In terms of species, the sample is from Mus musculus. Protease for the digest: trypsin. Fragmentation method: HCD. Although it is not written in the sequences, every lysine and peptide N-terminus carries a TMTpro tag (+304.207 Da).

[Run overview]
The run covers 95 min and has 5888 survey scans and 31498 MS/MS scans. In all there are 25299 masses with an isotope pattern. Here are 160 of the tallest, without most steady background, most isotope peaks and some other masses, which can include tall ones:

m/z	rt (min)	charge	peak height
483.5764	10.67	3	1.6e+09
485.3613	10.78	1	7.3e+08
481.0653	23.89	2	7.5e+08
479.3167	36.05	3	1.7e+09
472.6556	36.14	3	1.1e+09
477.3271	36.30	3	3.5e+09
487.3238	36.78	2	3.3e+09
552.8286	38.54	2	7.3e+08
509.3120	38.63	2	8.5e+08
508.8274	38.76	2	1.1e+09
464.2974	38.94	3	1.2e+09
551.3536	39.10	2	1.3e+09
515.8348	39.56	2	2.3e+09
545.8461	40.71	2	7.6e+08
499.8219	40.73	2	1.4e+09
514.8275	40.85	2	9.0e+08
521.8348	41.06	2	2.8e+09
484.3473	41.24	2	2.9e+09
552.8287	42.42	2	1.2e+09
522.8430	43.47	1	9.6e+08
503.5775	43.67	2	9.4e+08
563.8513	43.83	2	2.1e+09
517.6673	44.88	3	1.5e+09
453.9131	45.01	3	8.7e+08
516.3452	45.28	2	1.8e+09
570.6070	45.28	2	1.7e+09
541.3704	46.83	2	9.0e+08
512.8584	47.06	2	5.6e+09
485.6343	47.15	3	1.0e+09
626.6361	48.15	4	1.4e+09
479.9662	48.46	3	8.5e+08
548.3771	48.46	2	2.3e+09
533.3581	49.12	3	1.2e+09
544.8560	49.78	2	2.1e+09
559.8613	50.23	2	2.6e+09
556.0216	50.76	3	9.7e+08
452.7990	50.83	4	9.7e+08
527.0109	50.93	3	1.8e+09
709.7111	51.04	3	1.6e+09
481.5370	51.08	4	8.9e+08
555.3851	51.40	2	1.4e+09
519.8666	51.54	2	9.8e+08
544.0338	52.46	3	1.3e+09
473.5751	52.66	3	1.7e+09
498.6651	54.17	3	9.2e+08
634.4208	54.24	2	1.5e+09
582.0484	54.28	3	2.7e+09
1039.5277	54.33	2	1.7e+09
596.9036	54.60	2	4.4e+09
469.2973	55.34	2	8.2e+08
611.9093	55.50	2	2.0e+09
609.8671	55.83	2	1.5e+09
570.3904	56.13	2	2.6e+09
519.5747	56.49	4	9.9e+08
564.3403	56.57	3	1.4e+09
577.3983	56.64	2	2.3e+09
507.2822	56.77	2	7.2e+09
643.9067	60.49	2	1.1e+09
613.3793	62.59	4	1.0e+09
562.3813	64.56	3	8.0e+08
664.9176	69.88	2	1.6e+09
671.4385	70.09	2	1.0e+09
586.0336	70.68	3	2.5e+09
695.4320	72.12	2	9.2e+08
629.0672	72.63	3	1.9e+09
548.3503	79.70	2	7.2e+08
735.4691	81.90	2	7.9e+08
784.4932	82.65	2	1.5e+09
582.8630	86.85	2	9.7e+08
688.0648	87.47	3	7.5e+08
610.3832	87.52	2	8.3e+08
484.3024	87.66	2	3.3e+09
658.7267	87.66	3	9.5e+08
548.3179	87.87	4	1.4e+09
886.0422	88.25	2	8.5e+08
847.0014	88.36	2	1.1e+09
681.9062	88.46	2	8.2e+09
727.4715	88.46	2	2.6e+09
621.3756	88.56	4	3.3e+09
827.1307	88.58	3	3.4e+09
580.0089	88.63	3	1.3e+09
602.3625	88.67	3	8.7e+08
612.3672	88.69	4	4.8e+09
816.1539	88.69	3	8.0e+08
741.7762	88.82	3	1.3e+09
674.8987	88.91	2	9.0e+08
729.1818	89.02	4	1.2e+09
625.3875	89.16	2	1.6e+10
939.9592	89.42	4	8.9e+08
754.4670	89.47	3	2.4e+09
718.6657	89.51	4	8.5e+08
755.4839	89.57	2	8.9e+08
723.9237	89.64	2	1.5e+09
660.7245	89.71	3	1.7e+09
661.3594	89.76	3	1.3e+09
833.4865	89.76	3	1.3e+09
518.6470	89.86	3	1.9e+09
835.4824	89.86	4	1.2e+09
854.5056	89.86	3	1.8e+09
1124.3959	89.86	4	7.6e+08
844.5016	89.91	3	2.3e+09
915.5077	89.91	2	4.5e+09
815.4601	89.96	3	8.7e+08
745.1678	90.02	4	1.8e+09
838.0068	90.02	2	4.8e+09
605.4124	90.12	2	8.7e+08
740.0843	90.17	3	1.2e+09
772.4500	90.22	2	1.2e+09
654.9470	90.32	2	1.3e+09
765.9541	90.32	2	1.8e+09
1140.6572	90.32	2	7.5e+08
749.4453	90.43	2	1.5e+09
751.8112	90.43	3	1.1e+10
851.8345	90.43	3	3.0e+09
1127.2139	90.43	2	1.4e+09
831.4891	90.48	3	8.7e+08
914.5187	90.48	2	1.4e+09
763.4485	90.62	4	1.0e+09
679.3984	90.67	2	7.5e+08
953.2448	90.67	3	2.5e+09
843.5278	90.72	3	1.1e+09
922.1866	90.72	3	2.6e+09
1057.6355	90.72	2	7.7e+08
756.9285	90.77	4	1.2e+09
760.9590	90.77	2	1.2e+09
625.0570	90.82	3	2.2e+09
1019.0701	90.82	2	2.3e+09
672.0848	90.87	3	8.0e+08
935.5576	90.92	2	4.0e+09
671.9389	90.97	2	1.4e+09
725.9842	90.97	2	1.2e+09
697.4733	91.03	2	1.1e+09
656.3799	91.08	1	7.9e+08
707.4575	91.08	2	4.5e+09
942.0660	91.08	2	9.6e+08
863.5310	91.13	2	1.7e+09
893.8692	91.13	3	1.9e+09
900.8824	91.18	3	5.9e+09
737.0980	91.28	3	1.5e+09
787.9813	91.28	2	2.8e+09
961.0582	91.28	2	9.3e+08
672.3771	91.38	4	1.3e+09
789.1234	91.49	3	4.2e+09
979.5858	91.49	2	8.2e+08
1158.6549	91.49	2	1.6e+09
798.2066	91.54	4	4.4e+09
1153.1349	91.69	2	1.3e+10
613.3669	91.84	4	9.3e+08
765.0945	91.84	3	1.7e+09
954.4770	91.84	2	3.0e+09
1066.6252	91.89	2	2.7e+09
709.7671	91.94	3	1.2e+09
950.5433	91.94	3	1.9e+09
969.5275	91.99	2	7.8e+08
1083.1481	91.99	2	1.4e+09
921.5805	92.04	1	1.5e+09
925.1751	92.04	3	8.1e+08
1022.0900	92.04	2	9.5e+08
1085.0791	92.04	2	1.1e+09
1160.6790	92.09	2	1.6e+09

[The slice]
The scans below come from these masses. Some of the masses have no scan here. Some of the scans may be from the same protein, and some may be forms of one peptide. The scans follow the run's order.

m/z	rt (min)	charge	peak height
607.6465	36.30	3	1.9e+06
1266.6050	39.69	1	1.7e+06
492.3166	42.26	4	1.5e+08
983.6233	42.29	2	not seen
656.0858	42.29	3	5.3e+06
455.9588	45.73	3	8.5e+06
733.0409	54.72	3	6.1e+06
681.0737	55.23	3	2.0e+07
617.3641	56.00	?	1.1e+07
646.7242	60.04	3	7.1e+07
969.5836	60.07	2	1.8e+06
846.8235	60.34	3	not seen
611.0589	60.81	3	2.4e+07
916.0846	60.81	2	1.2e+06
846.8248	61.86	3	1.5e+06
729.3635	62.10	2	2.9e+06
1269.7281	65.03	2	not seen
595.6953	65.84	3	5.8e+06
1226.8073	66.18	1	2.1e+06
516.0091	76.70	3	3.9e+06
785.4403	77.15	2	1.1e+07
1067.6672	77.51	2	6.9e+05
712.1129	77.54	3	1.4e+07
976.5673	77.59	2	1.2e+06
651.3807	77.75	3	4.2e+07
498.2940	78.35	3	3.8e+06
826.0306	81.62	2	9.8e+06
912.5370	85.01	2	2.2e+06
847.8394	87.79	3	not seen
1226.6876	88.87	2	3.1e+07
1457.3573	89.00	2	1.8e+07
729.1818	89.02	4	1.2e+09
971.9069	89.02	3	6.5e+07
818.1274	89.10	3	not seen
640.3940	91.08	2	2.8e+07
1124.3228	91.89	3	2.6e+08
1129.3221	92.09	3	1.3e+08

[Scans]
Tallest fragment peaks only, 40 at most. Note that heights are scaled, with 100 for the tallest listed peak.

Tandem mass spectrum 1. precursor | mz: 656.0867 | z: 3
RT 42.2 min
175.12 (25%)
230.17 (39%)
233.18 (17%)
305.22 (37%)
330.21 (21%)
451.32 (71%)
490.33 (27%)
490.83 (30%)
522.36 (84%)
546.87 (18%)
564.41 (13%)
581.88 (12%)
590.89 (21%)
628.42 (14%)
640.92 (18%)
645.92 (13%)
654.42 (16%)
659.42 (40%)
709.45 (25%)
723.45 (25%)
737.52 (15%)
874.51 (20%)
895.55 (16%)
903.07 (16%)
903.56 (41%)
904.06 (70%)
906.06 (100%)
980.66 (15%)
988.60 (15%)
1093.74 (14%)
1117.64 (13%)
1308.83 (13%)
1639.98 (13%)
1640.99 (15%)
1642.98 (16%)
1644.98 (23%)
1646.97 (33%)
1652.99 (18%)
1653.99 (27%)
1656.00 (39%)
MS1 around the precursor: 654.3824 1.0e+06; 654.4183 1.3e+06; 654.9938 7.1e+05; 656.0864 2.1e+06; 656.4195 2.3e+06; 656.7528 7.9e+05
First choice: KIEISQHAK (prob. 99%)
Protein: Large ribosomal subunit protein eL43 (Rpl37a, P61514)
Marked peaks: 305.22 tag ion; 330.21 y3++; 451.32 y1; 490.33 b3++; 490.83 b3++ 13C; 522.36 y2; 546.87 b4++; 654.42 b6++; 659.42 y3; 737.52 b1; 874.51 y5

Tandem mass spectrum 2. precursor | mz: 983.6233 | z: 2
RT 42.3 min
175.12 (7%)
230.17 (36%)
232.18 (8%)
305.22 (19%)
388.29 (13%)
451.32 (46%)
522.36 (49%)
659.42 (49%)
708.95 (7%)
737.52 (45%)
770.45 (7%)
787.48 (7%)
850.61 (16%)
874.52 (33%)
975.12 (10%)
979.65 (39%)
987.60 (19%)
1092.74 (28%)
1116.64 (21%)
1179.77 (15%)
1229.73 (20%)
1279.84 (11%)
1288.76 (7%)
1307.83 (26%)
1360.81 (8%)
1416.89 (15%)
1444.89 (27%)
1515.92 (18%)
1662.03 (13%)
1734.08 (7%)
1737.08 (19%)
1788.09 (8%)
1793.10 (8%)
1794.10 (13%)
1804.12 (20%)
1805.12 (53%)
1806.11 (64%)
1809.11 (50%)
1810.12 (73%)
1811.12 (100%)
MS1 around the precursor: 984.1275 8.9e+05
Same neutral mass as scan 1, in a different charge state and at about the same time. Recurring here: scan 1's b1, y1, y2, y3 and y5.
First choice: KIEISQHAK (prob. 99%)
Protein: Large ribosomal subunit protein eL43 (Rpl37a, P61514)
Marked peaks: 305.22 tag ion; 451.32 y1; 522.36 y2; 659.42 y3; 737.52 b1; 770.45 y4-NH3; 787.48 y4; 850.61 b2; 874.52 y5; 975.12 prec-NH3++; 979.65 b3; 987.60 y6; 1092.74 b4; 1116.64 y7; 1179.77 b5; 1229.73 y8; 1279.84 a6; 1307.83 b6; 1416.89 a7; 1444.89 b7; 1515.92 b8

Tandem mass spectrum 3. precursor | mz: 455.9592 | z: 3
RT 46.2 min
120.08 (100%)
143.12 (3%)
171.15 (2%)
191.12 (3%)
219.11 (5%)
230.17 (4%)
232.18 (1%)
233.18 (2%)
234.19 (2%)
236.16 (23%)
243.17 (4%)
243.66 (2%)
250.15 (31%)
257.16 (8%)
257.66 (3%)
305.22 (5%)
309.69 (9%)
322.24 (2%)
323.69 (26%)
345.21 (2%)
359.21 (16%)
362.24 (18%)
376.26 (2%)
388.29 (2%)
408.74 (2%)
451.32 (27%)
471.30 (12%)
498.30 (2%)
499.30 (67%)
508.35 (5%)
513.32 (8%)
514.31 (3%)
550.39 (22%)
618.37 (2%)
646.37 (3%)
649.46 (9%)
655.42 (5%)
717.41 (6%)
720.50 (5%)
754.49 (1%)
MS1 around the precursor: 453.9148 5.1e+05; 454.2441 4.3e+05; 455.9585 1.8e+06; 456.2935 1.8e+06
First choice: GHFAVVK (prob. 99%)
Protein: SNF-related serine/threonine-protein kinase (Snrk, Q8VDU5)
Marked peaks: 120.08 immonium F; 191.12 int(FA-CO); 219.11 int(FA); 250.15 b2++; 305.22 tag ion; 323.69 b3++; 359.21 b4++; 362.24 b1; 408.74 b5++; 451.32 y1; 471.30 a2; 499.30 b2; 550.39 y2; 618.37 a3; 646.37 b3; 649.46 y3; 717.41 b4; 720.50 y4

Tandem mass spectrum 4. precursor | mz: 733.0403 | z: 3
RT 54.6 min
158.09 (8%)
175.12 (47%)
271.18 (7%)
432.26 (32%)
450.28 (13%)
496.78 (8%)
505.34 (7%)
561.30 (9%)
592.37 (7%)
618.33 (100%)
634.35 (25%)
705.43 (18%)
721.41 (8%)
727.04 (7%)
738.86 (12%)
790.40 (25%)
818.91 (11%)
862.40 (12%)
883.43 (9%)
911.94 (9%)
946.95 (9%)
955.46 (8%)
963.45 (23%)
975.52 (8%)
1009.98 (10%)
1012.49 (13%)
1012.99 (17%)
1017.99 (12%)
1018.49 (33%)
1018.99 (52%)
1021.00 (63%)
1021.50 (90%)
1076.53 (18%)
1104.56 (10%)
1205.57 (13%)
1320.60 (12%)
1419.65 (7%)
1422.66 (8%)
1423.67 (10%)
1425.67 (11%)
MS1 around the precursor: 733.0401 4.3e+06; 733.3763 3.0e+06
First choice: SLSERDELTEDGEGSIR (prob. 99%)
Protein: SH3 and cysteine-rich domain-containing protein 2 (Stac2, Q8R1B0)
Marked peaks: 158.09 y1-NH3; 175.12 y1; 271.18 y2-NH3; 432.26 y4; 496.78 b6++; 505.34 b2; 592.37 b3; 618.33 y6; 721.41 b4; 727.04 prec-H2O+++; 738.86 y13++; 790.40 b11++; 818.91 b12++; 862.40 y8; 883.43 b13++; 911.94 b14++; 946.95 b15-NH3++; 955.46 b15++; 963.45 y9; 975.52 b6-NH3; 1076.53 y10; 1104.56 b7-NH3; 1205.57 y11; 1320.60 y12

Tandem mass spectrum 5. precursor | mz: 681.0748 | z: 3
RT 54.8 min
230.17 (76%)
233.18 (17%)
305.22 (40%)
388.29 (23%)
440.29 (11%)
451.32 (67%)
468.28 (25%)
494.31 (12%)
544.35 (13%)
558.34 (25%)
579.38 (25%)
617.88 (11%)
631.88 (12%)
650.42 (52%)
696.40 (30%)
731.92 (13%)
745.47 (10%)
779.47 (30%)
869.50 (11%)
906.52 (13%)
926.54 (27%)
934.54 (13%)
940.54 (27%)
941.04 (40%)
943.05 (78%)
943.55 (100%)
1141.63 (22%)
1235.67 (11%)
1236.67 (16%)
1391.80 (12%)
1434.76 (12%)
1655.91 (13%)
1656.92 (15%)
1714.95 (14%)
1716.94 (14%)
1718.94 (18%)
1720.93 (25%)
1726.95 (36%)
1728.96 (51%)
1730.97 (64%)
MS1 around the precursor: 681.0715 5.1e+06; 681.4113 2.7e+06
First choice: YKSQFEAQK (prob. 99%)
Protein: Isocitrate dehydrogenase [NADP] cytoplasmic (Idh1, O88844)
Marked peaks: 305.22 tag ion; 440.29 a1; 451.32 y1; 468.28 b1; 494.31 b3++; 558.34 b4++; 579.38 y2; 631.88 b5++; 650.42 y3; 696.40 b6++; 731.92 b7++; 779.47 y4; 926.54 y5; 1141.63 y7; 1391.80 b6

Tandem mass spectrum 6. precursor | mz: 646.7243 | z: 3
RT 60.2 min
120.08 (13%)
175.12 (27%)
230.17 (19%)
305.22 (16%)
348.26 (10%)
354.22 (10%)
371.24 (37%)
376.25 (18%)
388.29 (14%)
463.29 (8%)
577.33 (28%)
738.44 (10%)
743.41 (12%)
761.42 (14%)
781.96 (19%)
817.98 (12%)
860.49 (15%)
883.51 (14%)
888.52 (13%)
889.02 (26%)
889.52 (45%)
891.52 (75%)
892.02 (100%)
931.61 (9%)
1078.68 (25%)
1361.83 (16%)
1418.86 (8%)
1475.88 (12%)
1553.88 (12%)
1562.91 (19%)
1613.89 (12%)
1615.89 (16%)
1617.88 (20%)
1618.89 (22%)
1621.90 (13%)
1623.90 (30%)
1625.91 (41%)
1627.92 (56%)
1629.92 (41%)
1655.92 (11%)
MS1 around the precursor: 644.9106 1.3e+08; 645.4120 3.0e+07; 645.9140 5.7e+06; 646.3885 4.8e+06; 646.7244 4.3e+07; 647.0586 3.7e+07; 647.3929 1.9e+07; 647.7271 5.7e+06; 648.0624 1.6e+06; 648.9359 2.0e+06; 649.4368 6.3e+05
First choice: ASGGPSVFQKPVR (prob. 99%)
Protein: Serine/threonine-protein kinase BRSK1 (Brsk1, Q5RJI5)
Marked peaks: 120.08 immonium F; 175.12 y1; 305.22 tag ion; 348.26 a1; 354.22 y3-NH3; 371.24 y3; 376.25 b1; 463.29 b2; 577.33 b4; 738.44 y11++; 743.41 b6-H2O; 761.42 b6; 781.96 y12++; 860.49 b7; 931.61 y5; 1078.68 y6; 1361.83 y9; 1418.86 y10; 1475.88 y11; 1562.91 y12

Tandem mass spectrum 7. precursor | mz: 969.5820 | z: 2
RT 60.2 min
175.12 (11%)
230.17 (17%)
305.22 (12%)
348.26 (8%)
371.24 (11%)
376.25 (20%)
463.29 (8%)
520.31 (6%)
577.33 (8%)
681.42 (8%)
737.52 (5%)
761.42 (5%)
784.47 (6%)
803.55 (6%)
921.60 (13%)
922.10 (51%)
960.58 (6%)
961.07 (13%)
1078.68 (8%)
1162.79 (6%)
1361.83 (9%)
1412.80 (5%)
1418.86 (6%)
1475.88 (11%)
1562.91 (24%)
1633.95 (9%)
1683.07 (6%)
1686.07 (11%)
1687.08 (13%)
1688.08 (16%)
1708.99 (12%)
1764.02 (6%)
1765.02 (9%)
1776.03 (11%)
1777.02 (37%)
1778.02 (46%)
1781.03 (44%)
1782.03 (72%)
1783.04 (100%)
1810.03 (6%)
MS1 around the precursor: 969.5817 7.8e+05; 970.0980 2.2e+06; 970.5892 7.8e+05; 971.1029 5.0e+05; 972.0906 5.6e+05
Same neutral mass as scan 6, at another charge and at about the same time. Shared peaks include scan 6's b6, y1, y3, y6, y9, y10, y11 and y12.
First choice: ASGGPSVFQKPVR (prob. 99%)
Protein: Serine/threonine-protein kinase BRSK1 (Brsk1, Q5RJI5)
Marked peaks: 175.12 y1; 305.22 tag ion; 348.26 a1; 371.24 y3; 376.25 b1; 463.29 b2; 520.31 b3; 577.33 b4; 681.42 y9++; 761.42 b6; 784.47 b10++; 803.55 y4; 960.58 prec-H2O++; 961.07 prec-NH3++; 1078.68 y6; 1361.83 y9; 1418.86 y10; 1475.88 y11; 1562.91 y12

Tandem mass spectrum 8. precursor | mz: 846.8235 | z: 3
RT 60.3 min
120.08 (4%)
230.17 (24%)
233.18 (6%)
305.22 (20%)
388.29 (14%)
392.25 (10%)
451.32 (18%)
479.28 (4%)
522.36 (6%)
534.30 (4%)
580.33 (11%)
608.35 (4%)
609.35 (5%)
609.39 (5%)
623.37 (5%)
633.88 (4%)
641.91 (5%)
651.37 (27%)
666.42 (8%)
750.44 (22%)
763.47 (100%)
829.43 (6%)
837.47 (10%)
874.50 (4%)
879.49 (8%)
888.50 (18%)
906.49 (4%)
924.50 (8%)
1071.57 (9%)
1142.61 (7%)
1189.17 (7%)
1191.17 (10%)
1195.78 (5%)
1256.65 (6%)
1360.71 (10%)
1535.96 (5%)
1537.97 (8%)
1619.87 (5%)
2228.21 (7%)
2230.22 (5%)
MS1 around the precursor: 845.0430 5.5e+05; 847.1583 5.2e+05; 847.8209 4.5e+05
First choice: SSTAVSSFANSKPGSAK (prob. 99%)
Protein: Cullin-4B (Cul4b, A2A432)
Marked peaks: 120.08 immonium F; 305.22 tag ion; 392.25 b1; 451.32 y1; 479.28 b2; 522.36 y2; 580.33 b3; 609.39 y3; 623.37 a4; 641.91 y7++; 651.37 b4; 666.42 y4; 750.44 b5; 763.47 y5; 837.47 b6; 879.49 b12-H2O++; 888.50 b12++; 906.49 b7-H2O; 924.50 b7; 1071.57 b8; 1142.61 b9; 1195.78 y6; 1256.65 b10

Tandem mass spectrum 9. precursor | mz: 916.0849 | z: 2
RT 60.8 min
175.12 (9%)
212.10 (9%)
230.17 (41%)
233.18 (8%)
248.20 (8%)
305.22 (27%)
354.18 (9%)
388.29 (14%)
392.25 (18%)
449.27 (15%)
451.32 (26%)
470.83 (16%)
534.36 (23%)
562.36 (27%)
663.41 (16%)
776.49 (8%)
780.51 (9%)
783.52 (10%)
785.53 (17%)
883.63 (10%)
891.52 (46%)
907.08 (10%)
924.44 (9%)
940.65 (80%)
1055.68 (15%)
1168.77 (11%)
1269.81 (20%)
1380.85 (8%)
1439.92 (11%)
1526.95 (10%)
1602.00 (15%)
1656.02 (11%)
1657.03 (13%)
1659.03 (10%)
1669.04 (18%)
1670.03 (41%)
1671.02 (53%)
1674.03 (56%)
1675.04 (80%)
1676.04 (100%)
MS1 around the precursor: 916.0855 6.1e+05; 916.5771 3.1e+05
First choice: SGITLDGKK (prob. 99%)
Protein: Monofunctional C1-tetrahydrofolate synthase, mitochondrial (Mthfd1l, Q3V3R1)
Marked peaks: 305.22 tag ion; 392.25 b1; 449.27 b2; 451.32 y1; 534.36 a3; 562.36 b3; 663.41 b4; 776.49 b5; 883.63 y2; 891.52 b6; 907.08 prec-H2O++; 940.65 y3; 1055.68 y4; 1168.77 y5; 1269.81 y6; 1380.85 b8; 1439.92 y8

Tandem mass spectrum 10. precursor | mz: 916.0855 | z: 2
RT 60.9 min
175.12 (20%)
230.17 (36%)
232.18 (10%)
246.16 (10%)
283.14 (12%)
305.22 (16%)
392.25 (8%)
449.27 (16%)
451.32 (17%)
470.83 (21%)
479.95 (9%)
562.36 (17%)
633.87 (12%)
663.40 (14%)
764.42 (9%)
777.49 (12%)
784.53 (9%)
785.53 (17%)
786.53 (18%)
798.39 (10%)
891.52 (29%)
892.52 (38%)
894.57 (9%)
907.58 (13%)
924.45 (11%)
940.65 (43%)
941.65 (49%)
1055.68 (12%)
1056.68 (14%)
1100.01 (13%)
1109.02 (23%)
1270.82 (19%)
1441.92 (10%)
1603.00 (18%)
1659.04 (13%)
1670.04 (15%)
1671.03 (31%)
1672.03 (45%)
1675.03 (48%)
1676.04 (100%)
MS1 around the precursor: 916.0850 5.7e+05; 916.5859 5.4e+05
The same precursor as scan 9 and at about the same time. Recurring here: scan 9's b1, b2, b3, b4, b6, y1, y3 and y4.
First choice: SGITLDGKK (prob. 99%)
Protein: Monofunctional C1-tetrahydrofolate synthase, mitochondrial (Mthfd1l, Q3V3R1)
Marked peaks: 305.22 tag ion; 392.25 b1; 449.27 b2; 451.32 y1; 562.36 b3; 663.40 b4; 891.52 b6; 940.65 y3; 941.65 y3 13C; 1055.68 y4; 1056.68 y4 13C

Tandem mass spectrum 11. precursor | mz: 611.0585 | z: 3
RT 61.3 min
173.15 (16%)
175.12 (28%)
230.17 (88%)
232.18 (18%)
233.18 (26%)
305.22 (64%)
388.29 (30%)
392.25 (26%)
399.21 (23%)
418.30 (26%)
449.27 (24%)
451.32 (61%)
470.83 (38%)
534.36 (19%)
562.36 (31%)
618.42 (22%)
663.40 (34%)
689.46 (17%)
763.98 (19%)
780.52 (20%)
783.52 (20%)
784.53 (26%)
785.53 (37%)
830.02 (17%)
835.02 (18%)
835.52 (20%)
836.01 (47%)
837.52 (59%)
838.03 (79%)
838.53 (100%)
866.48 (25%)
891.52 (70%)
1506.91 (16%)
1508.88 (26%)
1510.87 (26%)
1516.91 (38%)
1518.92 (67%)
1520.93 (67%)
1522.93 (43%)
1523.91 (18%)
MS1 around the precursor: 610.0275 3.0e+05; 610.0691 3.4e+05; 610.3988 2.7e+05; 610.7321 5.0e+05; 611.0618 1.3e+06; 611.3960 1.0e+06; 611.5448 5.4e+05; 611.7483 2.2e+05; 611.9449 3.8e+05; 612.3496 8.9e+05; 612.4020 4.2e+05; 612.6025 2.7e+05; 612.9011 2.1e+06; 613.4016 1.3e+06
Same neutral mass as scan 9, in a different charge state and at about the same time. The peaks in common include scan 9's b1, b2, b3, b4, b6 and y1.
First choice: SGITLDGKK (prob. 99%)
Protein: Monofunctional C1-tetrahydrofolate synthase, mitochondrial (Mthfd1l, Q3V3R1)
Marked peaks: 305.22 tag ion; 392.25 b1; 449.27 b2; 451.32 y1; 470.83 y3++; 534.36 a3; 562.36 b3; 663.40 b4; 891.52 b6

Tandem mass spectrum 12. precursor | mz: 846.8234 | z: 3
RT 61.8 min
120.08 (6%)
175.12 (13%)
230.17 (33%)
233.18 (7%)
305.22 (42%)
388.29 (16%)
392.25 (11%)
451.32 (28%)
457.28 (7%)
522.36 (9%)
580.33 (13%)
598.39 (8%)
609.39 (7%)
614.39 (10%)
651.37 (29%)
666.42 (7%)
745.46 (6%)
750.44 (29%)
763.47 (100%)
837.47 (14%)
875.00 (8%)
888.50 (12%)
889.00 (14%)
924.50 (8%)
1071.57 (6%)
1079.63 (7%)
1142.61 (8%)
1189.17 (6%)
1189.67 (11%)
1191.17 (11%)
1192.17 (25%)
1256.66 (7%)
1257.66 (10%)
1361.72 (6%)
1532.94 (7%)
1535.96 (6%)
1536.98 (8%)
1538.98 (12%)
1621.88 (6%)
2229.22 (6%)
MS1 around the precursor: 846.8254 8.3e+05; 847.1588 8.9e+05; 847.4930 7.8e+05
Same precursor as scan 8. The peaks in common include that scan's b9, b10, b12++, y1, y2, y3, y4 and y5.
First choice: SSTAVSSFANSKPGSAK (prob. 99%)
Protein: Cullin-4B (Cul4b, A2A432)
Marked peaks: 120.08 immonium F; 305.22 tag ion; 392.25 b1; 451.32 y1; 522.36 y2; 580.33 b3; 598.39 y6++; 609.39 y3; 651.37 b4; 666.42 y4; 745.46 y5-H2O; 750.44 b5; 763.47 y5; 837.47 b6; 888.50 b12++; 889.00 b12++ 13C; 924.50 b7; 1071.57 b8; 1142.61 b9; 1256.66 b10; 1257.66 b10 13C

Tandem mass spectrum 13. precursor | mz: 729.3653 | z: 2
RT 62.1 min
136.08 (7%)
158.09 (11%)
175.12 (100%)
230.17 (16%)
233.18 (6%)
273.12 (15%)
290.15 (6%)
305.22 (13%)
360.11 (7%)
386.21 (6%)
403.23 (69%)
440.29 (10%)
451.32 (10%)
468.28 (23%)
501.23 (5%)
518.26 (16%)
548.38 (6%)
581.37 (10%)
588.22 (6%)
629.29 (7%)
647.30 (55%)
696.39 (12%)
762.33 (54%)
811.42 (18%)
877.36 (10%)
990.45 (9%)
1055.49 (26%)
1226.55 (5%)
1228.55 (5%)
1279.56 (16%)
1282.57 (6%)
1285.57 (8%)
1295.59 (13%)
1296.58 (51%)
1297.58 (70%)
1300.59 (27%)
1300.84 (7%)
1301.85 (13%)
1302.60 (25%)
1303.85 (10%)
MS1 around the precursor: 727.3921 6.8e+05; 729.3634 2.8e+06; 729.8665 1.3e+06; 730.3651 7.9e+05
First choice: YIDDEDLDR (prob. 99%)
Protein: BUD13 homolog (Bud13, Q8R149)
Marked peaks: 136.08 immonium Y; 158.09 y1-NH3; 175.12 y1; 273.12 y2-NH3; 290.15 y2; 305.22 tag ion; 360.11 int(DDE); 386.21 y3-NH3; 403.23 y3; 440.29 a1; 468.28 b1; 501.23 y4-NH3; 518.26 y4; 581.37 b2; 629.29 y5-H2O; 647.30 y5; 696.39 b3; 762.33 y6; 811.42 b4; 877.36 y7; 990.45 y8; 1055.49 b6

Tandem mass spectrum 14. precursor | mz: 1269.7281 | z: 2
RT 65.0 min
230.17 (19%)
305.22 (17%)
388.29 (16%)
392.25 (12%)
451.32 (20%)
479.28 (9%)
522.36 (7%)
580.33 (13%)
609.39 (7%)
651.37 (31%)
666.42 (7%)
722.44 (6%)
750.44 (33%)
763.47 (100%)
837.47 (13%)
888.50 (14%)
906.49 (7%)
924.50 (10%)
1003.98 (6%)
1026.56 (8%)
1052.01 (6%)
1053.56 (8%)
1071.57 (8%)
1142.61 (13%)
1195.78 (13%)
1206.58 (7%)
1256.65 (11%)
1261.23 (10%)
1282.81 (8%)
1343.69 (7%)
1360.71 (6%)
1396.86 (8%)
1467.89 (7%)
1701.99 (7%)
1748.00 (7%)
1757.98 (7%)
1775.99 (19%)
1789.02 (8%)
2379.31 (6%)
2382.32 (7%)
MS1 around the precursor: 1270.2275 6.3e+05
Same neutral mass as scan 12, at another charge, but 3 min later. Recurring here: that scan's b9, b10, b12++, y1, y2, y3, y4 and y5.
First choice: SSTAVSSFANSKPGSAK (prob. 99%)
Protein: Cullin-4B (Cul4b, A2A432)
Marked peaks: 305.22 tag ion; 392.25 b1; 451.32 y1; 479.28 b2; 522.36 y2; 580.33 b3; 609.39 y3; 651.37 b4; 666.42 y4; 722.44 a5; 750.44 b5; 763.47 y5; 837.47 b6; 888.50 b12++; 906.49 b7-H2O; 924.50 b7; 1053.56 b8-H2O; 1071.57 b8; 1142.61 b9; 1195.78 y6; 1256.65 b10; 1261.23 prec-NH3++; 1282.81 y7; 1343.69 b11; 1396.86 y8; 1467.89 y9; 1701.99 y11; 1748.00 a12; 1757.98 b12-H2O; 1775.99 b12; 1789.02 y12

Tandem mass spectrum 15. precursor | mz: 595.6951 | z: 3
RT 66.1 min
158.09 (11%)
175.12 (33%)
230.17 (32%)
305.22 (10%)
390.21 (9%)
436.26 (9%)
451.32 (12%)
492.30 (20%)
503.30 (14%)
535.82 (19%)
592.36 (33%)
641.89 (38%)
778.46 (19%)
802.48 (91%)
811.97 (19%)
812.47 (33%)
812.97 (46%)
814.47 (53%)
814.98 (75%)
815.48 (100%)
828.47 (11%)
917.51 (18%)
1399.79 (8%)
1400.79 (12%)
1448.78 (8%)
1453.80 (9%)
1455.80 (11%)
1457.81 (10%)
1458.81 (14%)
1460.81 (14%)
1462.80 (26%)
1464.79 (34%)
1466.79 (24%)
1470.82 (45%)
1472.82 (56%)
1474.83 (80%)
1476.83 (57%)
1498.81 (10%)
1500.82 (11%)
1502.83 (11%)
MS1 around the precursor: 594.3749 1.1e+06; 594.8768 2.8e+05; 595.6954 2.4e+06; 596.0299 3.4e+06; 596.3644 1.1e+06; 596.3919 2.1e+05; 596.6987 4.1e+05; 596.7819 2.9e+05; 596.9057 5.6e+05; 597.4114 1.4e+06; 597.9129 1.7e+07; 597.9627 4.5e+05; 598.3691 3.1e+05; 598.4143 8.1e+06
First choice: MKDSLVLQSR (prob. 99%)
Protein: Probable cytosolic iron-sulfur protein assembly protein CIAO1 (Ciao1, Q99KN2)
Marked peaks: 158.09 y1-NH3; 175.12 y1; 305.22 tag ion; 390.21 y3; 436.26 b1; 492.30 b3++; 503.30 y4; 535.82 b4++; 592.36 b5++; 641.89 b6++; 802.48 y7; 917.51 y8

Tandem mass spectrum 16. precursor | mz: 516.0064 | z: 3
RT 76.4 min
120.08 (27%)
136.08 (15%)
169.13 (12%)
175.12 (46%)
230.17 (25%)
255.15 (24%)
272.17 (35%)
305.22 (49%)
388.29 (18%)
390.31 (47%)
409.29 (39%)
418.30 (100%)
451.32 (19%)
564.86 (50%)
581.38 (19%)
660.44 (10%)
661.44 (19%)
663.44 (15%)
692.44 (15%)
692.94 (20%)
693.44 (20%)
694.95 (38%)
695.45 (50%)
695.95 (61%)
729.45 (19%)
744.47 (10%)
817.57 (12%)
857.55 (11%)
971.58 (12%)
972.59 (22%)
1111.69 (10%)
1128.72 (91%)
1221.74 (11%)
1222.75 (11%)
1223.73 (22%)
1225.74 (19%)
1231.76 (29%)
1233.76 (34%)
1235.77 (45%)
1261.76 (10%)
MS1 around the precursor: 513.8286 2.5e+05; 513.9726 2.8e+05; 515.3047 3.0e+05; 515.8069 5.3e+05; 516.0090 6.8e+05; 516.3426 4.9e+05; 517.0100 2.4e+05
First choice: IPVDKLPR (prob. 95%)
Protein: NAD-dependent protein deacylase sirtuin-5, mitochondrial (Sirt5, Q8K2C6)
Marked peaks: 175.12 y1; 255.15 y2-NH3; 272.17 y2; 305.22 tag ion; 390.31 a1; 409.29 y4++; 418.30 b1; 564.86 y7++; 581.38 b5++; 729.45 b4; 744.47 int(PVDK); 817.57 y4; 857.55 int(PVDKL); 1111.69 y7-NH3; 1128.72 y7

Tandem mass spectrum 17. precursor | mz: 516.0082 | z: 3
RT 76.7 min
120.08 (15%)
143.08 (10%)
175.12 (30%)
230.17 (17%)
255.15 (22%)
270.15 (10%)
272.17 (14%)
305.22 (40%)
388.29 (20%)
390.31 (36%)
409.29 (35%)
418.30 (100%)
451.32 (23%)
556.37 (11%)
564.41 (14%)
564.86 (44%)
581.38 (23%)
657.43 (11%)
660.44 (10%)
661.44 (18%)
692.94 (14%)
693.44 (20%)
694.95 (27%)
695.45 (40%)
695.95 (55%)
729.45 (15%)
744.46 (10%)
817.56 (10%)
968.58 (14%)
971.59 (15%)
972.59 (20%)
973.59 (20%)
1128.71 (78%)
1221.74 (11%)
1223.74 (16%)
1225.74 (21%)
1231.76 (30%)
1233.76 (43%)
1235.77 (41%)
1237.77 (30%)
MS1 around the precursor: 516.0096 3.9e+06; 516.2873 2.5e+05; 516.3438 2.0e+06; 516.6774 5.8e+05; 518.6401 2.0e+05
The same precursor as scan 16 and at about the same time. Recurring here: that scan's b4, b5++, y1, y2, y4, y4++, y7 and y7++.
First choice: IPVDKLPR (prob. 99%)
Protein: NAD-dependent protein deacylase sirtuin-5, mitochondrial (Sirt5, Q8K2C6)
Marked peaks: 175.12 y1; 255.15 y2-NH3; 272.17 y2; 305.22 tag ion; 390.31 a1; 409.29 y4++; 418.30 b1; 564.86 y7++; 581.38 b5++; 729.45 b4; 744.46 int(PVDK); 817.56 y4; 1128.71 y7

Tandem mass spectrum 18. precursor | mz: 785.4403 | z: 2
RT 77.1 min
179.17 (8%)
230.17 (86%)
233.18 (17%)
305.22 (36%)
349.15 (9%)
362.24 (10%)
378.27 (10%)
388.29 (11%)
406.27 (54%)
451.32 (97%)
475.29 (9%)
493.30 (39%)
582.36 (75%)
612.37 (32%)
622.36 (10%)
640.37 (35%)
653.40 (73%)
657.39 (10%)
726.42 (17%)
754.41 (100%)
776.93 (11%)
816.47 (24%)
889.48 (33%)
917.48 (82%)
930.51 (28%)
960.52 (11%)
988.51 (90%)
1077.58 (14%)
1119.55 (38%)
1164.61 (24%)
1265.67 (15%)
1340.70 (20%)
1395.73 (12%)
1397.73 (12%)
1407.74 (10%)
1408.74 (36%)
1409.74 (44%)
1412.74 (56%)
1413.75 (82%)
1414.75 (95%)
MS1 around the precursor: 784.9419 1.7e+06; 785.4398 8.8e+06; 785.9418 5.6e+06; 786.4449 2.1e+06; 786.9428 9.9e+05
First choice: TSFNYAMK (prob. 99%)
Protein: NAD(P)H dehydrogenase [quinone] 1 (Nqo1, Q64669)
Marked peaks: 305.22 tag ion; 349.15 int(SFN); 378.27 a1; 406.27 b1; 451.32 y1; 475.29 b2-H2O; 493.30 b2; 582.36 y2; 612.37 a3; 622.36 b3-H2O; 640.37 b3; 653.40 y3; 726.42 a4; 754.41 b4; 776.93 prec-NH3++; 816.47 y4; 889.48 a5; 917.48 b5; 930.51 y5; 960.52 a6; 988.51 b6; 1077.58 y6; 1119.55 b7; 1164.61 y7

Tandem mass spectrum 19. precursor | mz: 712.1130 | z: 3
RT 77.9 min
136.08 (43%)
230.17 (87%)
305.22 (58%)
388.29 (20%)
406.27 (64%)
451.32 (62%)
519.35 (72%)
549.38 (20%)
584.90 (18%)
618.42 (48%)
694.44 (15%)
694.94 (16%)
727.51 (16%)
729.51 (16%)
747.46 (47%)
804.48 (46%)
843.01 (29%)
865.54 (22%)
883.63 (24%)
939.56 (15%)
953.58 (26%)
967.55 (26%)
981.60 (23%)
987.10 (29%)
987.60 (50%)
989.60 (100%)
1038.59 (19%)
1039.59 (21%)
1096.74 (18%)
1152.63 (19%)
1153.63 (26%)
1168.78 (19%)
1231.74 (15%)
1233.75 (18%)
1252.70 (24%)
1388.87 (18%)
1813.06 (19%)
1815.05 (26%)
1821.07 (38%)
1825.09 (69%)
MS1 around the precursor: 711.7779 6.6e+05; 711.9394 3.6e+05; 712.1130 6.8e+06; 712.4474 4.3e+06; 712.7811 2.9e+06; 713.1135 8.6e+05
First choice: TIVEGYANVKK (prob. 99%)
Protein: Syndetin (Vps50, Q8CI71)
Marked peaks: 136.08 immonium Y; 305.22 tag ion; 406.27 b1; 451.32 y1; 519.35 b2; 618.42 b3; 694.44 y7++; 694.94 y7++ 13C; 747.46 b4; 804.48 b5; 883.63 y2; 939.56 a6; 967.55 b6; 1038.59 b7; 1039.59 b7 13C; 1096.74 y4; 1152.63 b8; 1153.63 b8 13C

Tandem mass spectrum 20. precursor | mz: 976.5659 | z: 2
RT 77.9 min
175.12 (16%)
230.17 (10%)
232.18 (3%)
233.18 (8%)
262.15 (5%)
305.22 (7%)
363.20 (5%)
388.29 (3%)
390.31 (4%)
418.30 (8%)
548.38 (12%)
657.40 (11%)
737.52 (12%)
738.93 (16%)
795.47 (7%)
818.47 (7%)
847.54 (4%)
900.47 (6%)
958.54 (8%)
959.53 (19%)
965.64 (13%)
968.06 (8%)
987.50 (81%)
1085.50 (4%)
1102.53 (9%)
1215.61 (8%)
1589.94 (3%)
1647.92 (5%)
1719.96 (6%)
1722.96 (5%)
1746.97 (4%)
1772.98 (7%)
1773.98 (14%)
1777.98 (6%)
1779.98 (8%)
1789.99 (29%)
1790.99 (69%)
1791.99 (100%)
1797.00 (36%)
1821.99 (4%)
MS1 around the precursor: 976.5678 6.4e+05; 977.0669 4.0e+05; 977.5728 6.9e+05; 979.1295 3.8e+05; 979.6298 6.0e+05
First choice: KLDSGGFYITSR (prob. 99%)
Protein: Proto-oncogene tyrosine-protein kinase Src (Src, P05480)
Marked peaks: 175.12 y1; 262.15 y2; 305.22 tag ion; 363.20 y3; 657.40 b7++; 737.52 b1; 738.93 b8++; 795.47 b9++; 900.47 y8; 965.64 b3; 968.06 prec-NH3++; 987.50 y9; 1085.50 y10-NH3; 1102.53 y10; 1215.61 y11; 1589.94 b9

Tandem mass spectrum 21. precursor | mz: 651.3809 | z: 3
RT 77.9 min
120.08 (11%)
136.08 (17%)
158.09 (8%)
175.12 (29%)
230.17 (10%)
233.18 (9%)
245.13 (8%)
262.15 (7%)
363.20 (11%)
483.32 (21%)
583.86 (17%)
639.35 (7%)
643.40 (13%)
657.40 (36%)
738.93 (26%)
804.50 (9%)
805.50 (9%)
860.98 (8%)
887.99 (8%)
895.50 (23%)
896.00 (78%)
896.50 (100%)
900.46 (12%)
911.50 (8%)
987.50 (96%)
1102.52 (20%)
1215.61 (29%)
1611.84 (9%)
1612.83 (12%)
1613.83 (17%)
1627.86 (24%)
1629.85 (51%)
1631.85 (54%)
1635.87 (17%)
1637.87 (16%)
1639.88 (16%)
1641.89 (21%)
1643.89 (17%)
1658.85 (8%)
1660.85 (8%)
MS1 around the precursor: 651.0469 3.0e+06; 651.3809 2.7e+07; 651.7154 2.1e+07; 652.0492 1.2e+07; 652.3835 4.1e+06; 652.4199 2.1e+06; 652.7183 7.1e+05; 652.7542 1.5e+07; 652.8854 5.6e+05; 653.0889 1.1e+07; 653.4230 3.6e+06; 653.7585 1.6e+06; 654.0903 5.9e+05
The same neutral mass as scan 20, at another charge and at about the same time. The peaks in common include that scan's b8++, y1, y2, y3, y8, y9, y10 and y11.
First choice: KLDSGGFYITSR (prob. 99%)
Protein: Proto-oncogene tyrosine-protein kinase Src (Src, P05480)
Marked peaks: 120.08 immonium F; 136.08 immonium Y; 158.09 y1-NH3; 175.12 y1; 245.13 y2-NH3; 262.15 y2; 363.20 y3; 483.32 b3++; 583.86 b6++; 639.35 y5; 657.40 b7++; 738.93 b8++; 900.46 y8; 987.50 y9; 1102.52 y10; 1215.61 y11

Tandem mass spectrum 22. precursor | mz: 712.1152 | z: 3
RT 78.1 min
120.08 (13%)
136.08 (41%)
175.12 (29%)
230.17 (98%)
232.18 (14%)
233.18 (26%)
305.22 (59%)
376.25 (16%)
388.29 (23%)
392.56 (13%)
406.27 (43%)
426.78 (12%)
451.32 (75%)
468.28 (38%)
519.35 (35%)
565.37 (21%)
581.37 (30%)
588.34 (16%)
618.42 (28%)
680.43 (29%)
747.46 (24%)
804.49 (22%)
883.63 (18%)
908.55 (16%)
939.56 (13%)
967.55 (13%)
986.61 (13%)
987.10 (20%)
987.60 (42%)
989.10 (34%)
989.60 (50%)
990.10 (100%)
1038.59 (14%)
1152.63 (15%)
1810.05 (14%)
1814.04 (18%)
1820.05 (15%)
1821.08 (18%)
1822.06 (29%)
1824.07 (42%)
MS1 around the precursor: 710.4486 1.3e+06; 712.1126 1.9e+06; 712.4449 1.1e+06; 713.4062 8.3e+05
The same precursor as scan 19 and at about the same time. Recurring here: scan 19's b3, b4, b5, b6, b7, b8, y1 and y2.
First choice: TIVEGYANVKK (prob. 99%)
Protein: Syndetin (Vps50, Q8CI71)
Marked peaks: 136.08 immonium Y; 305.22 tag ion; 406.27 b1; 451.32 y1; 519.35 b2; 618.42 b3; 747.46 b4; 804.49 b5; 883.63 y2; 967.55 b6; 1038.59 b7; 1152.63 b8

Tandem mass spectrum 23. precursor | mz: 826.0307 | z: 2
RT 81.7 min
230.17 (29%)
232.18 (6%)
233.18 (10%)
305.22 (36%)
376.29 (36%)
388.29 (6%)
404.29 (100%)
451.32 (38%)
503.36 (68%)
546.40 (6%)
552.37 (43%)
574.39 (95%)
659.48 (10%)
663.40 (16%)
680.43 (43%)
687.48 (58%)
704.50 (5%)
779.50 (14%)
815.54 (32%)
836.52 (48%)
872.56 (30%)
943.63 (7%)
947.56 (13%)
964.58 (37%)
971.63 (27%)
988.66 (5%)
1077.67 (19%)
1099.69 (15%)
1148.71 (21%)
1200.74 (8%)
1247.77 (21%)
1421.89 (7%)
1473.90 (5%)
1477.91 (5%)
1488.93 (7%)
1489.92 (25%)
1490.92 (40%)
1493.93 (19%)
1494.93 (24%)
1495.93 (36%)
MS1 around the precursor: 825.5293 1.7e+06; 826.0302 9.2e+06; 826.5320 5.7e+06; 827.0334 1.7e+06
First choice: VVAIQGVQTK (prob. 99%)
Protein: Isoform 3 of Fibroblast growth factor 13 (Fgf13, P70377-3) (or a close relative)
Marked peaks: 305.22 tag ion; 376.29 a1; 404.29 b1; 451.32 y1; 503.36 b2; 546.40 a3; 552.37 y2; 574.39 b3; 659.48 a4; 663.40 y3-NH3; 680.43 y3; 687.48 b4; 779.50 y4; 815.54 b5; 836.52 y5; 872.56 b6; 943.63 a7; 947.56 y6-NH3; 964.58 y6; 971.63 b7; 1077.67 y7; 1099.69 b8; 1148.71 y8; 1200.74 b9; 1247.77 y9

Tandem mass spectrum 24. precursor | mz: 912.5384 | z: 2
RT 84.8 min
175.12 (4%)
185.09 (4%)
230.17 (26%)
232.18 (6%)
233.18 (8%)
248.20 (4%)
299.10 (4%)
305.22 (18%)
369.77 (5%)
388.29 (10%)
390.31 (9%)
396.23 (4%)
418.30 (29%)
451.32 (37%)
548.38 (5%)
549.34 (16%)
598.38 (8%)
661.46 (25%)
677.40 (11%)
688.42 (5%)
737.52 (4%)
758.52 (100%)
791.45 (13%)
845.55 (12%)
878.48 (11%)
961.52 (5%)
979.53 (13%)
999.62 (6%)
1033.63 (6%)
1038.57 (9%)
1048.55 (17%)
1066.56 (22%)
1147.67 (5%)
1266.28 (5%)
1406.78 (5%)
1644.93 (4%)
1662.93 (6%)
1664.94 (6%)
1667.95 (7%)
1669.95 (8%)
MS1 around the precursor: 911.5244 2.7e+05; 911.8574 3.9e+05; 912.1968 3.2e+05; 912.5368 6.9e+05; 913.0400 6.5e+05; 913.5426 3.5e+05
First choice: LMQNSTSPPLK (prob. 99%)
Protein: Phospholipid-transporting ATPase IA (Atp8a1, P70704)
Marked peaks: 185.09 int(SP); 305.22 tag ion; 390.31 a1; 418.30 b1; 451.32 y1; 549.34 b2; 661.46 y3; 677.40 b3; 758.52 y4; 791.45 b4; 845.55 y5; 878.48 b5; 961.52 b6-H2O; 979.53 b6; 1033.63 y7; 1038.57 a7; 1048.55 b7-H2O; 1066.56 b7; 1147.67 y8; 1406.78 y10

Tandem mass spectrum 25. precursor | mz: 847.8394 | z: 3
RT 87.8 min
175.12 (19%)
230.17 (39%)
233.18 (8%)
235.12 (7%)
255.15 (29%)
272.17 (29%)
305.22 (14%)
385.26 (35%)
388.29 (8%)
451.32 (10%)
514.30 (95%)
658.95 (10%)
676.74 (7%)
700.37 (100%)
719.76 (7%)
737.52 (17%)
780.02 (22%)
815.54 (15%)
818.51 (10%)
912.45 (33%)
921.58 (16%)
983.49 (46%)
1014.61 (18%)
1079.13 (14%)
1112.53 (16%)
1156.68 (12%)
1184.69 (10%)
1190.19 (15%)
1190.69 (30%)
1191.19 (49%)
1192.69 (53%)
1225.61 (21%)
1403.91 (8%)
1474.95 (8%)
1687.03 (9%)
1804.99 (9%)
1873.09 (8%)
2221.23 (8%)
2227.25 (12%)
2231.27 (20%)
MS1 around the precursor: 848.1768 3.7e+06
First choice: KFKLEAPDADELPR (prob. 99%)
Protein: Aconitate hydratase, mitochondrial (Aco2, Q99KI0)
Marked peaks: 175.12 y1; 255.15 y2-NH3; 272.17 y2; 305.22 tag ion; 385.26 y3; 514.30 y4; 658.95 b3++; 700.37 y6; 737.52 b1; 780.02 b5++; 815.54 b6++; 912.45 y8; 921.58 b8++; 983.49 y9; 1014.61 b10++; 1079.13 b11++; 1112.53 y10; 1225.61 y11; 1804.99 y13

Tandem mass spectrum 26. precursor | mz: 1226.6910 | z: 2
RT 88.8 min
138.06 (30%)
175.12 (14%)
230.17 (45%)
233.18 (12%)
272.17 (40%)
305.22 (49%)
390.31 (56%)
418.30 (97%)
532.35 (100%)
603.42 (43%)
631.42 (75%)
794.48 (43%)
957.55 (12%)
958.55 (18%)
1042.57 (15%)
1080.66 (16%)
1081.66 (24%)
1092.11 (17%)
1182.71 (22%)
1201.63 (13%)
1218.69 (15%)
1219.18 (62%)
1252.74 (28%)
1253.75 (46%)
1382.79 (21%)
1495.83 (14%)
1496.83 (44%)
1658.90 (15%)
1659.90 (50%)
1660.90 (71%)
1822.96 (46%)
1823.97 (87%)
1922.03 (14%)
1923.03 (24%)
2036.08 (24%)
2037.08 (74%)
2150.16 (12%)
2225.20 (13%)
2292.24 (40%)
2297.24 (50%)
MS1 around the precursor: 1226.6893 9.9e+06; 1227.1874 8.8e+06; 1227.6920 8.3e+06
First choice: INVYYNEATGGKYVPR (prob. 99%)
Protein: Tubulin beta-4B chain (Tubb4b, P68372)
Marked peaks: 175.12 y1; 272.17 y2; 305.22 tag ion; 390.31 a1; 418.30 b1; 532.35 b2; 603.42 a3; 631.42 b3; 794.48 b4; 957.55 b5; 1080.66 y7; 1252.74 y9; 1495.83 y11; 1658.90 y12

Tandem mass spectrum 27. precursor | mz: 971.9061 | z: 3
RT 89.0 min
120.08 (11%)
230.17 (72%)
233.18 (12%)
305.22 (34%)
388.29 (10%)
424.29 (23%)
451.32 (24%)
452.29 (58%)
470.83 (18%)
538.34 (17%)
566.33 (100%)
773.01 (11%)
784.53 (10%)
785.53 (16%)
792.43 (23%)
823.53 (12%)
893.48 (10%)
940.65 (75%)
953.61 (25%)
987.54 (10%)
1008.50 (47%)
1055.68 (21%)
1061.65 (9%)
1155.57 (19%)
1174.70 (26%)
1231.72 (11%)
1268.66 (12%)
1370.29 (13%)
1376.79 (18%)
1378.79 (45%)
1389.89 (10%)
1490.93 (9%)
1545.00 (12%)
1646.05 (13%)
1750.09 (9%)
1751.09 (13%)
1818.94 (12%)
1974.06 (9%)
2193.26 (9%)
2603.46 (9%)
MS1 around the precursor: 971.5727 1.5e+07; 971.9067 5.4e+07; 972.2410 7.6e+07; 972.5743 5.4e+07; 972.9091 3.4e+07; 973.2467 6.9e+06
First choice: FNPETDFLTGKDGKK (prob. 99%)
Protein: Aconitate hydratase, mitochondrial (Aco2, Q99KI0)
Marked peaks: 120.08 immonium F; 305.22 tag ion; 424.29 a1; 451.32 y1; 452.29 b1; 470.83 y3++; 538.34 a2; 566.33 b2; 773.01 y6++; 792.43 b4; 823.53 y7++; 893.48 b5; 940.65 y3; 953.61 y9++; 987.54 b12++; 1008.50 b6; 1055.68 y4; 1061.65 y11++; 1155.57 b7; 1174.70 y13++; 1231.72 y14++; 1268.66 b8; 1545.00 y6; 1646.05 y7; 1974.06 b12

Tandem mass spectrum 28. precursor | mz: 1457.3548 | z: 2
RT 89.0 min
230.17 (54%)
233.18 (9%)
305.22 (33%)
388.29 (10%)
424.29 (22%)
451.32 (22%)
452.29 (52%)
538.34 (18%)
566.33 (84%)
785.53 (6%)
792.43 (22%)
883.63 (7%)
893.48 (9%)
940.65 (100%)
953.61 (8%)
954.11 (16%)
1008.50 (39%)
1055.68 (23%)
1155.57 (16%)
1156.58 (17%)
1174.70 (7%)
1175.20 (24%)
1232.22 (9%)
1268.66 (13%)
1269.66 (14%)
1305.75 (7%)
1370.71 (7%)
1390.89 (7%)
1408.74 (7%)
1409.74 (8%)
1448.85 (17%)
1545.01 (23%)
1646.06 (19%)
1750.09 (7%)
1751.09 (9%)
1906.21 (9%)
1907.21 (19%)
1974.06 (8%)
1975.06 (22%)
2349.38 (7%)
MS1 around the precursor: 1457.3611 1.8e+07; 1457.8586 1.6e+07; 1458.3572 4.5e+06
The same neutral mass as scan 27, at another charge and at about the same time. Recurring here: scan 27's b12, y1, y3, y4, y6, y7, y9++ and y13++.
First choice: FNPETDFLTGKDGKK (prob. 99%)
Protein: Aconitate hydratase, mitochondrial (Aco2, Q99KI0)
Marked peaks: 305.22 tag ion; 424.29 a1; 451.32 y1; 452.29 b1; 538.34 a2; 566.33 b2; 792.43 b4; 883.63 y2; 893.48 b5; 940.65 y3; 953.61 y9++; 954.11 y9++ 13C; 1008.50 b6; 1055.68 y4; 1155.57 b7; 1156.58 b7 13C; 1174.70 y13++; 1268.66 b8; 1269.66 b8 13C; 1448.85 prec-NH3++; 1545.01 y6; 1646.06 y7; 1906.21 y9; 1907.21 y9 13C; 1974.06 b12

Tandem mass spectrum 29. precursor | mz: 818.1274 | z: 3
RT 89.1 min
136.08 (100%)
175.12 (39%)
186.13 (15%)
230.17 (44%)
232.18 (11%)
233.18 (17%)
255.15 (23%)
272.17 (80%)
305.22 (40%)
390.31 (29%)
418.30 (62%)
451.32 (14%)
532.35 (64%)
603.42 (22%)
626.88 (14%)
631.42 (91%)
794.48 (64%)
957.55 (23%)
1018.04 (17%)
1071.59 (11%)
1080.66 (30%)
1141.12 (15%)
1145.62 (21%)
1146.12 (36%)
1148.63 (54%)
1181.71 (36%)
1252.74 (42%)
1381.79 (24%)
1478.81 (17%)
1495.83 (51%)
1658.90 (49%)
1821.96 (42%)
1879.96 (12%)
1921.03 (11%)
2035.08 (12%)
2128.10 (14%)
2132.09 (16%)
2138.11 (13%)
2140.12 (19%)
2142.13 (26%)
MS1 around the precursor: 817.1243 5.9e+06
The same neutral mass as scan 26, in a different charge state and at about the same time. Shared peaks include scan 26's b4, b5, y1, y2, y7, y9, y11 and y12.
First choice: INVYYNEATGGKYVPR (prob. 99%)
Protein: Tubulin beta-4B chain (Tubb4b, P68372)
Marked peaks: 136.08 immonium Y; 175.12 y1; 186.13 y3++; 255.15 y2-NH3; 272.17 y2; 305.22 tag ion; 390.31 a1; 418.30 b1; 532.35 b2; 603.42 a3; 626.88 y9++; 631.42 b3; 794.48 b4; 957.55 b5; 1018.04 y15++; 1071.59 b6; 1080.66 y7; 1181.71 y8; 1252.74 y9; 1381.79 y10; 1478.81 y11-NH3; 1495.83 y11; 1658.90 y12; 1821.96 y13; 1921.03 y14; 2035.08 y15

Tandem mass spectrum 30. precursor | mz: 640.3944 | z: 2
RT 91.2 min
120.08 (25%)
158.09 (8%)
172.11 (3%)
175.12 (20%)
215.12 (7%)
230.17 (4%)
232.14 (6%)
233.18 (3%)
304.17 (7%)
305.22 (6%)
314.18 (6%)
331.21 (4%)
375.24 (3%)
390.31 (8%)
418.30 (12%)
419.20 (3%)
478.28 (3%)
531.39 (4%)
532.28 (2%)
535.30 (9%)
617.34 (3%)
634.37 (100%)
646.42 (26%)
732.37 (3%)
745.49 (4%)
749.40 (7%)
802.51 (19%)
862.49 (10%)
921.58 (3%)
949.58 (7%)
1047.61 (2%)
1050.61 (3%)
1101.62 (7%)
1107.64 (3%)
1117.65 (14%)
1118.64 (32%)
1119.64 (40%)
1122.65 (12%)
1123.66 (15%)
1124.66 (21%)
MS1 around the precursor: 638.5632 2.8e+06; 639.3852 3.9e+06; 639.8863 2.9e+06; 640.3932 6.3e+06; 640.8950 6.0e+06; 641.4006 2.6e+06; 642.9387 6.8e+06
First choice: ILDVGFVGR (prob. 99%)
Protein: Mitochondrial import inner membrane translocase subunit Tim29 (Timm29, Q8BGX2)
Marked peaks: 120.08 immonium F; 158.09 y1-NH3; 175.12 y1; 215.12 y2-NH3; 232.14 y2; 304.17 int(VGF); 305.22 tag ion; 314.18 y3-NH3; 331.21 y3; 390.31 a1; 418.30 b1; 419.20 int(DVGF); 478.28 y4; 531.39 b2; 535.30 y5; 617.34 y6-NH3; 634.37 y6; 646.42 b3; 732.37 y7-NH3; 745.49 b4; 749.40 y7; 802.51 b5; 862.49 y8; 921.58 a6; 949.58 b6

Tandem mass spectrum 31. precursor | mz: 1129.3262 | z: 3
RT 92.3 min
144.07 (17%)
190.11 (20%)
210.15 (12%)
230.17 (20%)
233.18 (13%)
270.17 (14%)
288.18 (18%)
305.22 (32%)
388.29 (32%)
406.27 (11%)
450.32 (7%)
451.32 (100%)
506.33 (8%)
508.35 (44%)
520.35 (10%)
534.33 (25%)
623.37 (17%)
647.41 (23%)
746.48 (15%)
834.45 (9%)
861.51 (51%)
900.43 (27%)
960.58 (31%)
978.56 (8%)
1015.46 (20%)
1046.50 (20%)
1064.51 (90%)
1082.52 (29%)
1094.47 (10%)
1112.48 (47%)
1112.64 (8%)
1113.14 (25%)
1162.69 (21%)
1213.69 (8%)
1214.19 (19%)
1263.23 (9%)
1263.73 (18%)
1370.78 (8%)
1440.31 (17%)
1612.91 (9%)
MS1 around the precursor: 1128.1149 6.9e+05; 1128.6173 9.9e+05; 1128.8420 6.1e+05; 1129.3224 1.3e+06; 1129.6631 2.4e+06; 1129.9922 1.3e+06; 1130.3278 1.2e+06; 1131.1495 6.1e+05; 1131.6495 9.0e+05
First choice: TGAIVDVPVGEELLGRVVDALGNAIDGK (prob. 90%)
Protein: ATP synthase F(1) complex subunit alpha, mitochondrial (Atp5f1a, Q03265)
Marked peaks: 305.22 tag ion; 406.27 b1; 451.32 y1; 506.33 a3; 508.35 y2; 534.33 b3; 623.37 y3; 647.41 b4; 746.48 b5; 861.51 b6; 960.58 b7; 978.56 y7; 1112.64 b19++; 1162.69 y9; 1213.69 y21++; 1214.19 y21++ 13C; 1263.23 y22++; 1263.73 y22++ 13C

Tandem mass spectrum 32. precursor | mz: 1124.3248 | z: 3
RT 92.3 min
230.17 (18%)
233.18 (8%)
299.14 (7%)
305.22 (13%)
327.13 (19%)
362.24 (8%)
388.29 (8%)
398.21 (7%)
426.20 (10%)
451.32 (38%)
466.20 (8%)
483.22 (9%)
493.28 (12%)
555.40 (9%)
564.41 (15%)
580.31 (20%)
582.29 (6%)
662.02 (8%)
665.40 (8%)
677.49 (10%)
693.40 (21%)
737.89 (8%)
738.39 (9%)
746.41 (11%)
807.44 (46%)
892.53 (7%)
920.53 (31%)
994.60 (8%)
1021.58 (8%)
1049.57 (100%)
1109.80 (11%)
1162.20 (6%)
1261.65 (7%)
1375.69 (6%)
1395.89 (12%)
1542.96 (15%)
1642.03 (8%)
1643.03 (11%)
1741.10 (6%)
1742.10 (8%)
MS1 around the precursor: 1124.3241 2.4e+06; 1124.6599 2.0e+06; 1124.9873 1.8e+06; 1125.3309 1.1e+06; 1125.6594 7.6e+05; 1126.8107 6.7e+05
First choice: GMSLNLEPDNVGVVVFGNDKLIK (prob. 99%)
Protein: ATP synthase F(1) complex subunit alpha, mitochondrial (Atp5f1a, Q03265)
Marked peaks: 305.22 tag ion; 327.13 int(PDN); 362.24 b1; 426.20 int(PDNV); 451.32 y1; 483.22 int(PDNVG); 493.28 b2; 555.40 y4++; 564.41 y2; 580.31 b3; 582.29 int(PDNVGV); 665.40 a4; 677.49 y3; 693.40 b4; 807.44 b5; 892.53 a6; 920.53 b6; 1021.58 a7; 1049.57 b7; 1109.80 y4; 1261.65 b9; 1375.69 b10; 1395.89 y7; 1542.96 y8; 1642.03 y9; 1643.03 y9 13C; 1741.10 y10; 1742.10 y10 13C

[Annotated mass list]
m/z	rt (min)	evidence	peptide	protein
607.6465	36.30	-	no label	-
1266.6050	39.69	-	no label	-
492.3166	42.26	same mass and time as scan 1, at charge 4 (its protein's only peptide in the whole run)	KIEISQHAK	Rpl37a (rests on one peptide)
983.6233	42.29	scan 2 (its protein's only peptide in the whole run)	KIEISQHAK	Rpl37a (rests on one peptide)
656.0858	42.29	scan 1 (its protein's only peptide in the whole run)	KIEISQHAK	Rpl37a (rests on one peptide)
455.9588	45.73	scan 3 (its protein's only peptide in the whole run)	GHFAVVK	Snrk (rests on one peptide)
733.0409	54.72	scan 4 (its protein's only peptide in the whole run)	SLSERDELTEDGEGSIR	Stac2 (rests on one peptide)
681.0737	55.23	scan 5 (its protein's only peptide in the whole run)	YKSQFEAQK	Idh1 (rests on one peptide)
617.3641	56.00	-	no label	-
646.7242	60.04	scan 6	ASGGPSVFQKPVR	Brsk1
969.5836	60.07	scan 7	ASGGPSVFQKPVR	Brsk1
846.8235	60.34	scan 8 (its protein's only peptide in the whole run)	SSTAVSSFANSKPGSAK	Cul4b (rests on one peptide)
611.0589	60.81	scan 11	SGITLDGKK	Mthfd1l
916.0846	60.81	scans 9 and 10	SGITLDGKK	Mthfd1l
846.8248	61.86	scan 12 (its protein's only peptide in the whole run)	SSTAVSSFANSKPGSAK	Cul4b (rests on one peptide)
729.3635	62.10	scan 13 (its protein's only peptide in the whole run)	YIDDEDLDR	Bud13 (rests on one peptide)
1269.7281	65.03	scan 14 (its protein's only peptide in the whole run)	SSTAVSSFANSKPGSAK	Cul4b (rests on one peptide)
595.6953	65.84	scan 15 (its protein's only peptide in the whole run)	MKDSLVLQSR	Ciao1 (rests on one peptide)
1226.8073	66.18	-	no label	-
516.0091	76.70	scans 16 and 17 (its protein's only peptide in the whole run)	IPVDKLPR	Sirt5 (rests on one peptide)
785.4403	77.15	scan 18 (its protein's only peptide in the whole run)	TSFNYAMK	Nqo1 (rests on one peptide)
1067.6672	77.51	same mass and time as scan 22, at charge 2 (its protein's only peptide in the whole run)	TIVEGYANVKK	Vps50 (rests on one peptide)
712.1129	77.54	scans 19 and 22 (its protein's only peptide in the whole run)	TIVEGYANVKK	Vps50 (rests on one peptide)
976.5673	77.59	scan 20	KLDSGGFYITSR	Src
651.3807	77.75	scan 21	KLDSGGFYITSR	Src
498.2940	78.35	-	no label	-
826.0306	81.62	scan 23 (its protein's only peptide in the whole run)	VVAIQGVQTK	Fgf13 (or a close relative) (rests on one peptide)
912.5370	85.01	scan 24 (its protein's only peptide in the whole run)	LMQNSTSPPLK	Atp8a1 (rests on one peptide)
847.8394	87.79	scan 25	KFKLEAPDADELPR	Aco2
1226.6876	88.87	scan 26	INVYYNEATGGKYVPR	Tubb4b
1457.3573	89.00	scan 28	FNPETDFLTGKDGKK	Aco2
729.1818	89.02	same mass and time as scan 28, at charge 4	FNPETDFLTGKDGKK	Aco2
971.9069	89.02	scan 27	FNPETDFLTGKDGKK	Aco2
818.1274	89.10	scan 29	INVYYNEATGGKYVPR	Tubb4b
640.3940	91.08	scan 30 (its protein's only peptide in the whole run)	ILDVGFVGR	Timm29 (rests on one peptide)
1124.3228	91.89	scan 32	GMSLNLEPDNVGVVVFGNDKLIK	Atp5f1a
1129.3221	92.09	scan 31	TGAIVDVPVGEELLGRVVDALGNAIDGK	Atp5f1a

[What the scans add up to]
- Scans 25, 27 and 28: 2 peptides of Aconitate hydratase, mitochondrial (Aco2, Q99KI0). These scans cover residues 507-534 of its 780 residues.
- Scans 31 and 32: 2 peptides of ATP synthase F(1) complex subunit alpha, mitochondrial (Atp5f1a, Q03265). These scans cover residues 104-126 and 134-161 of its 553 residues.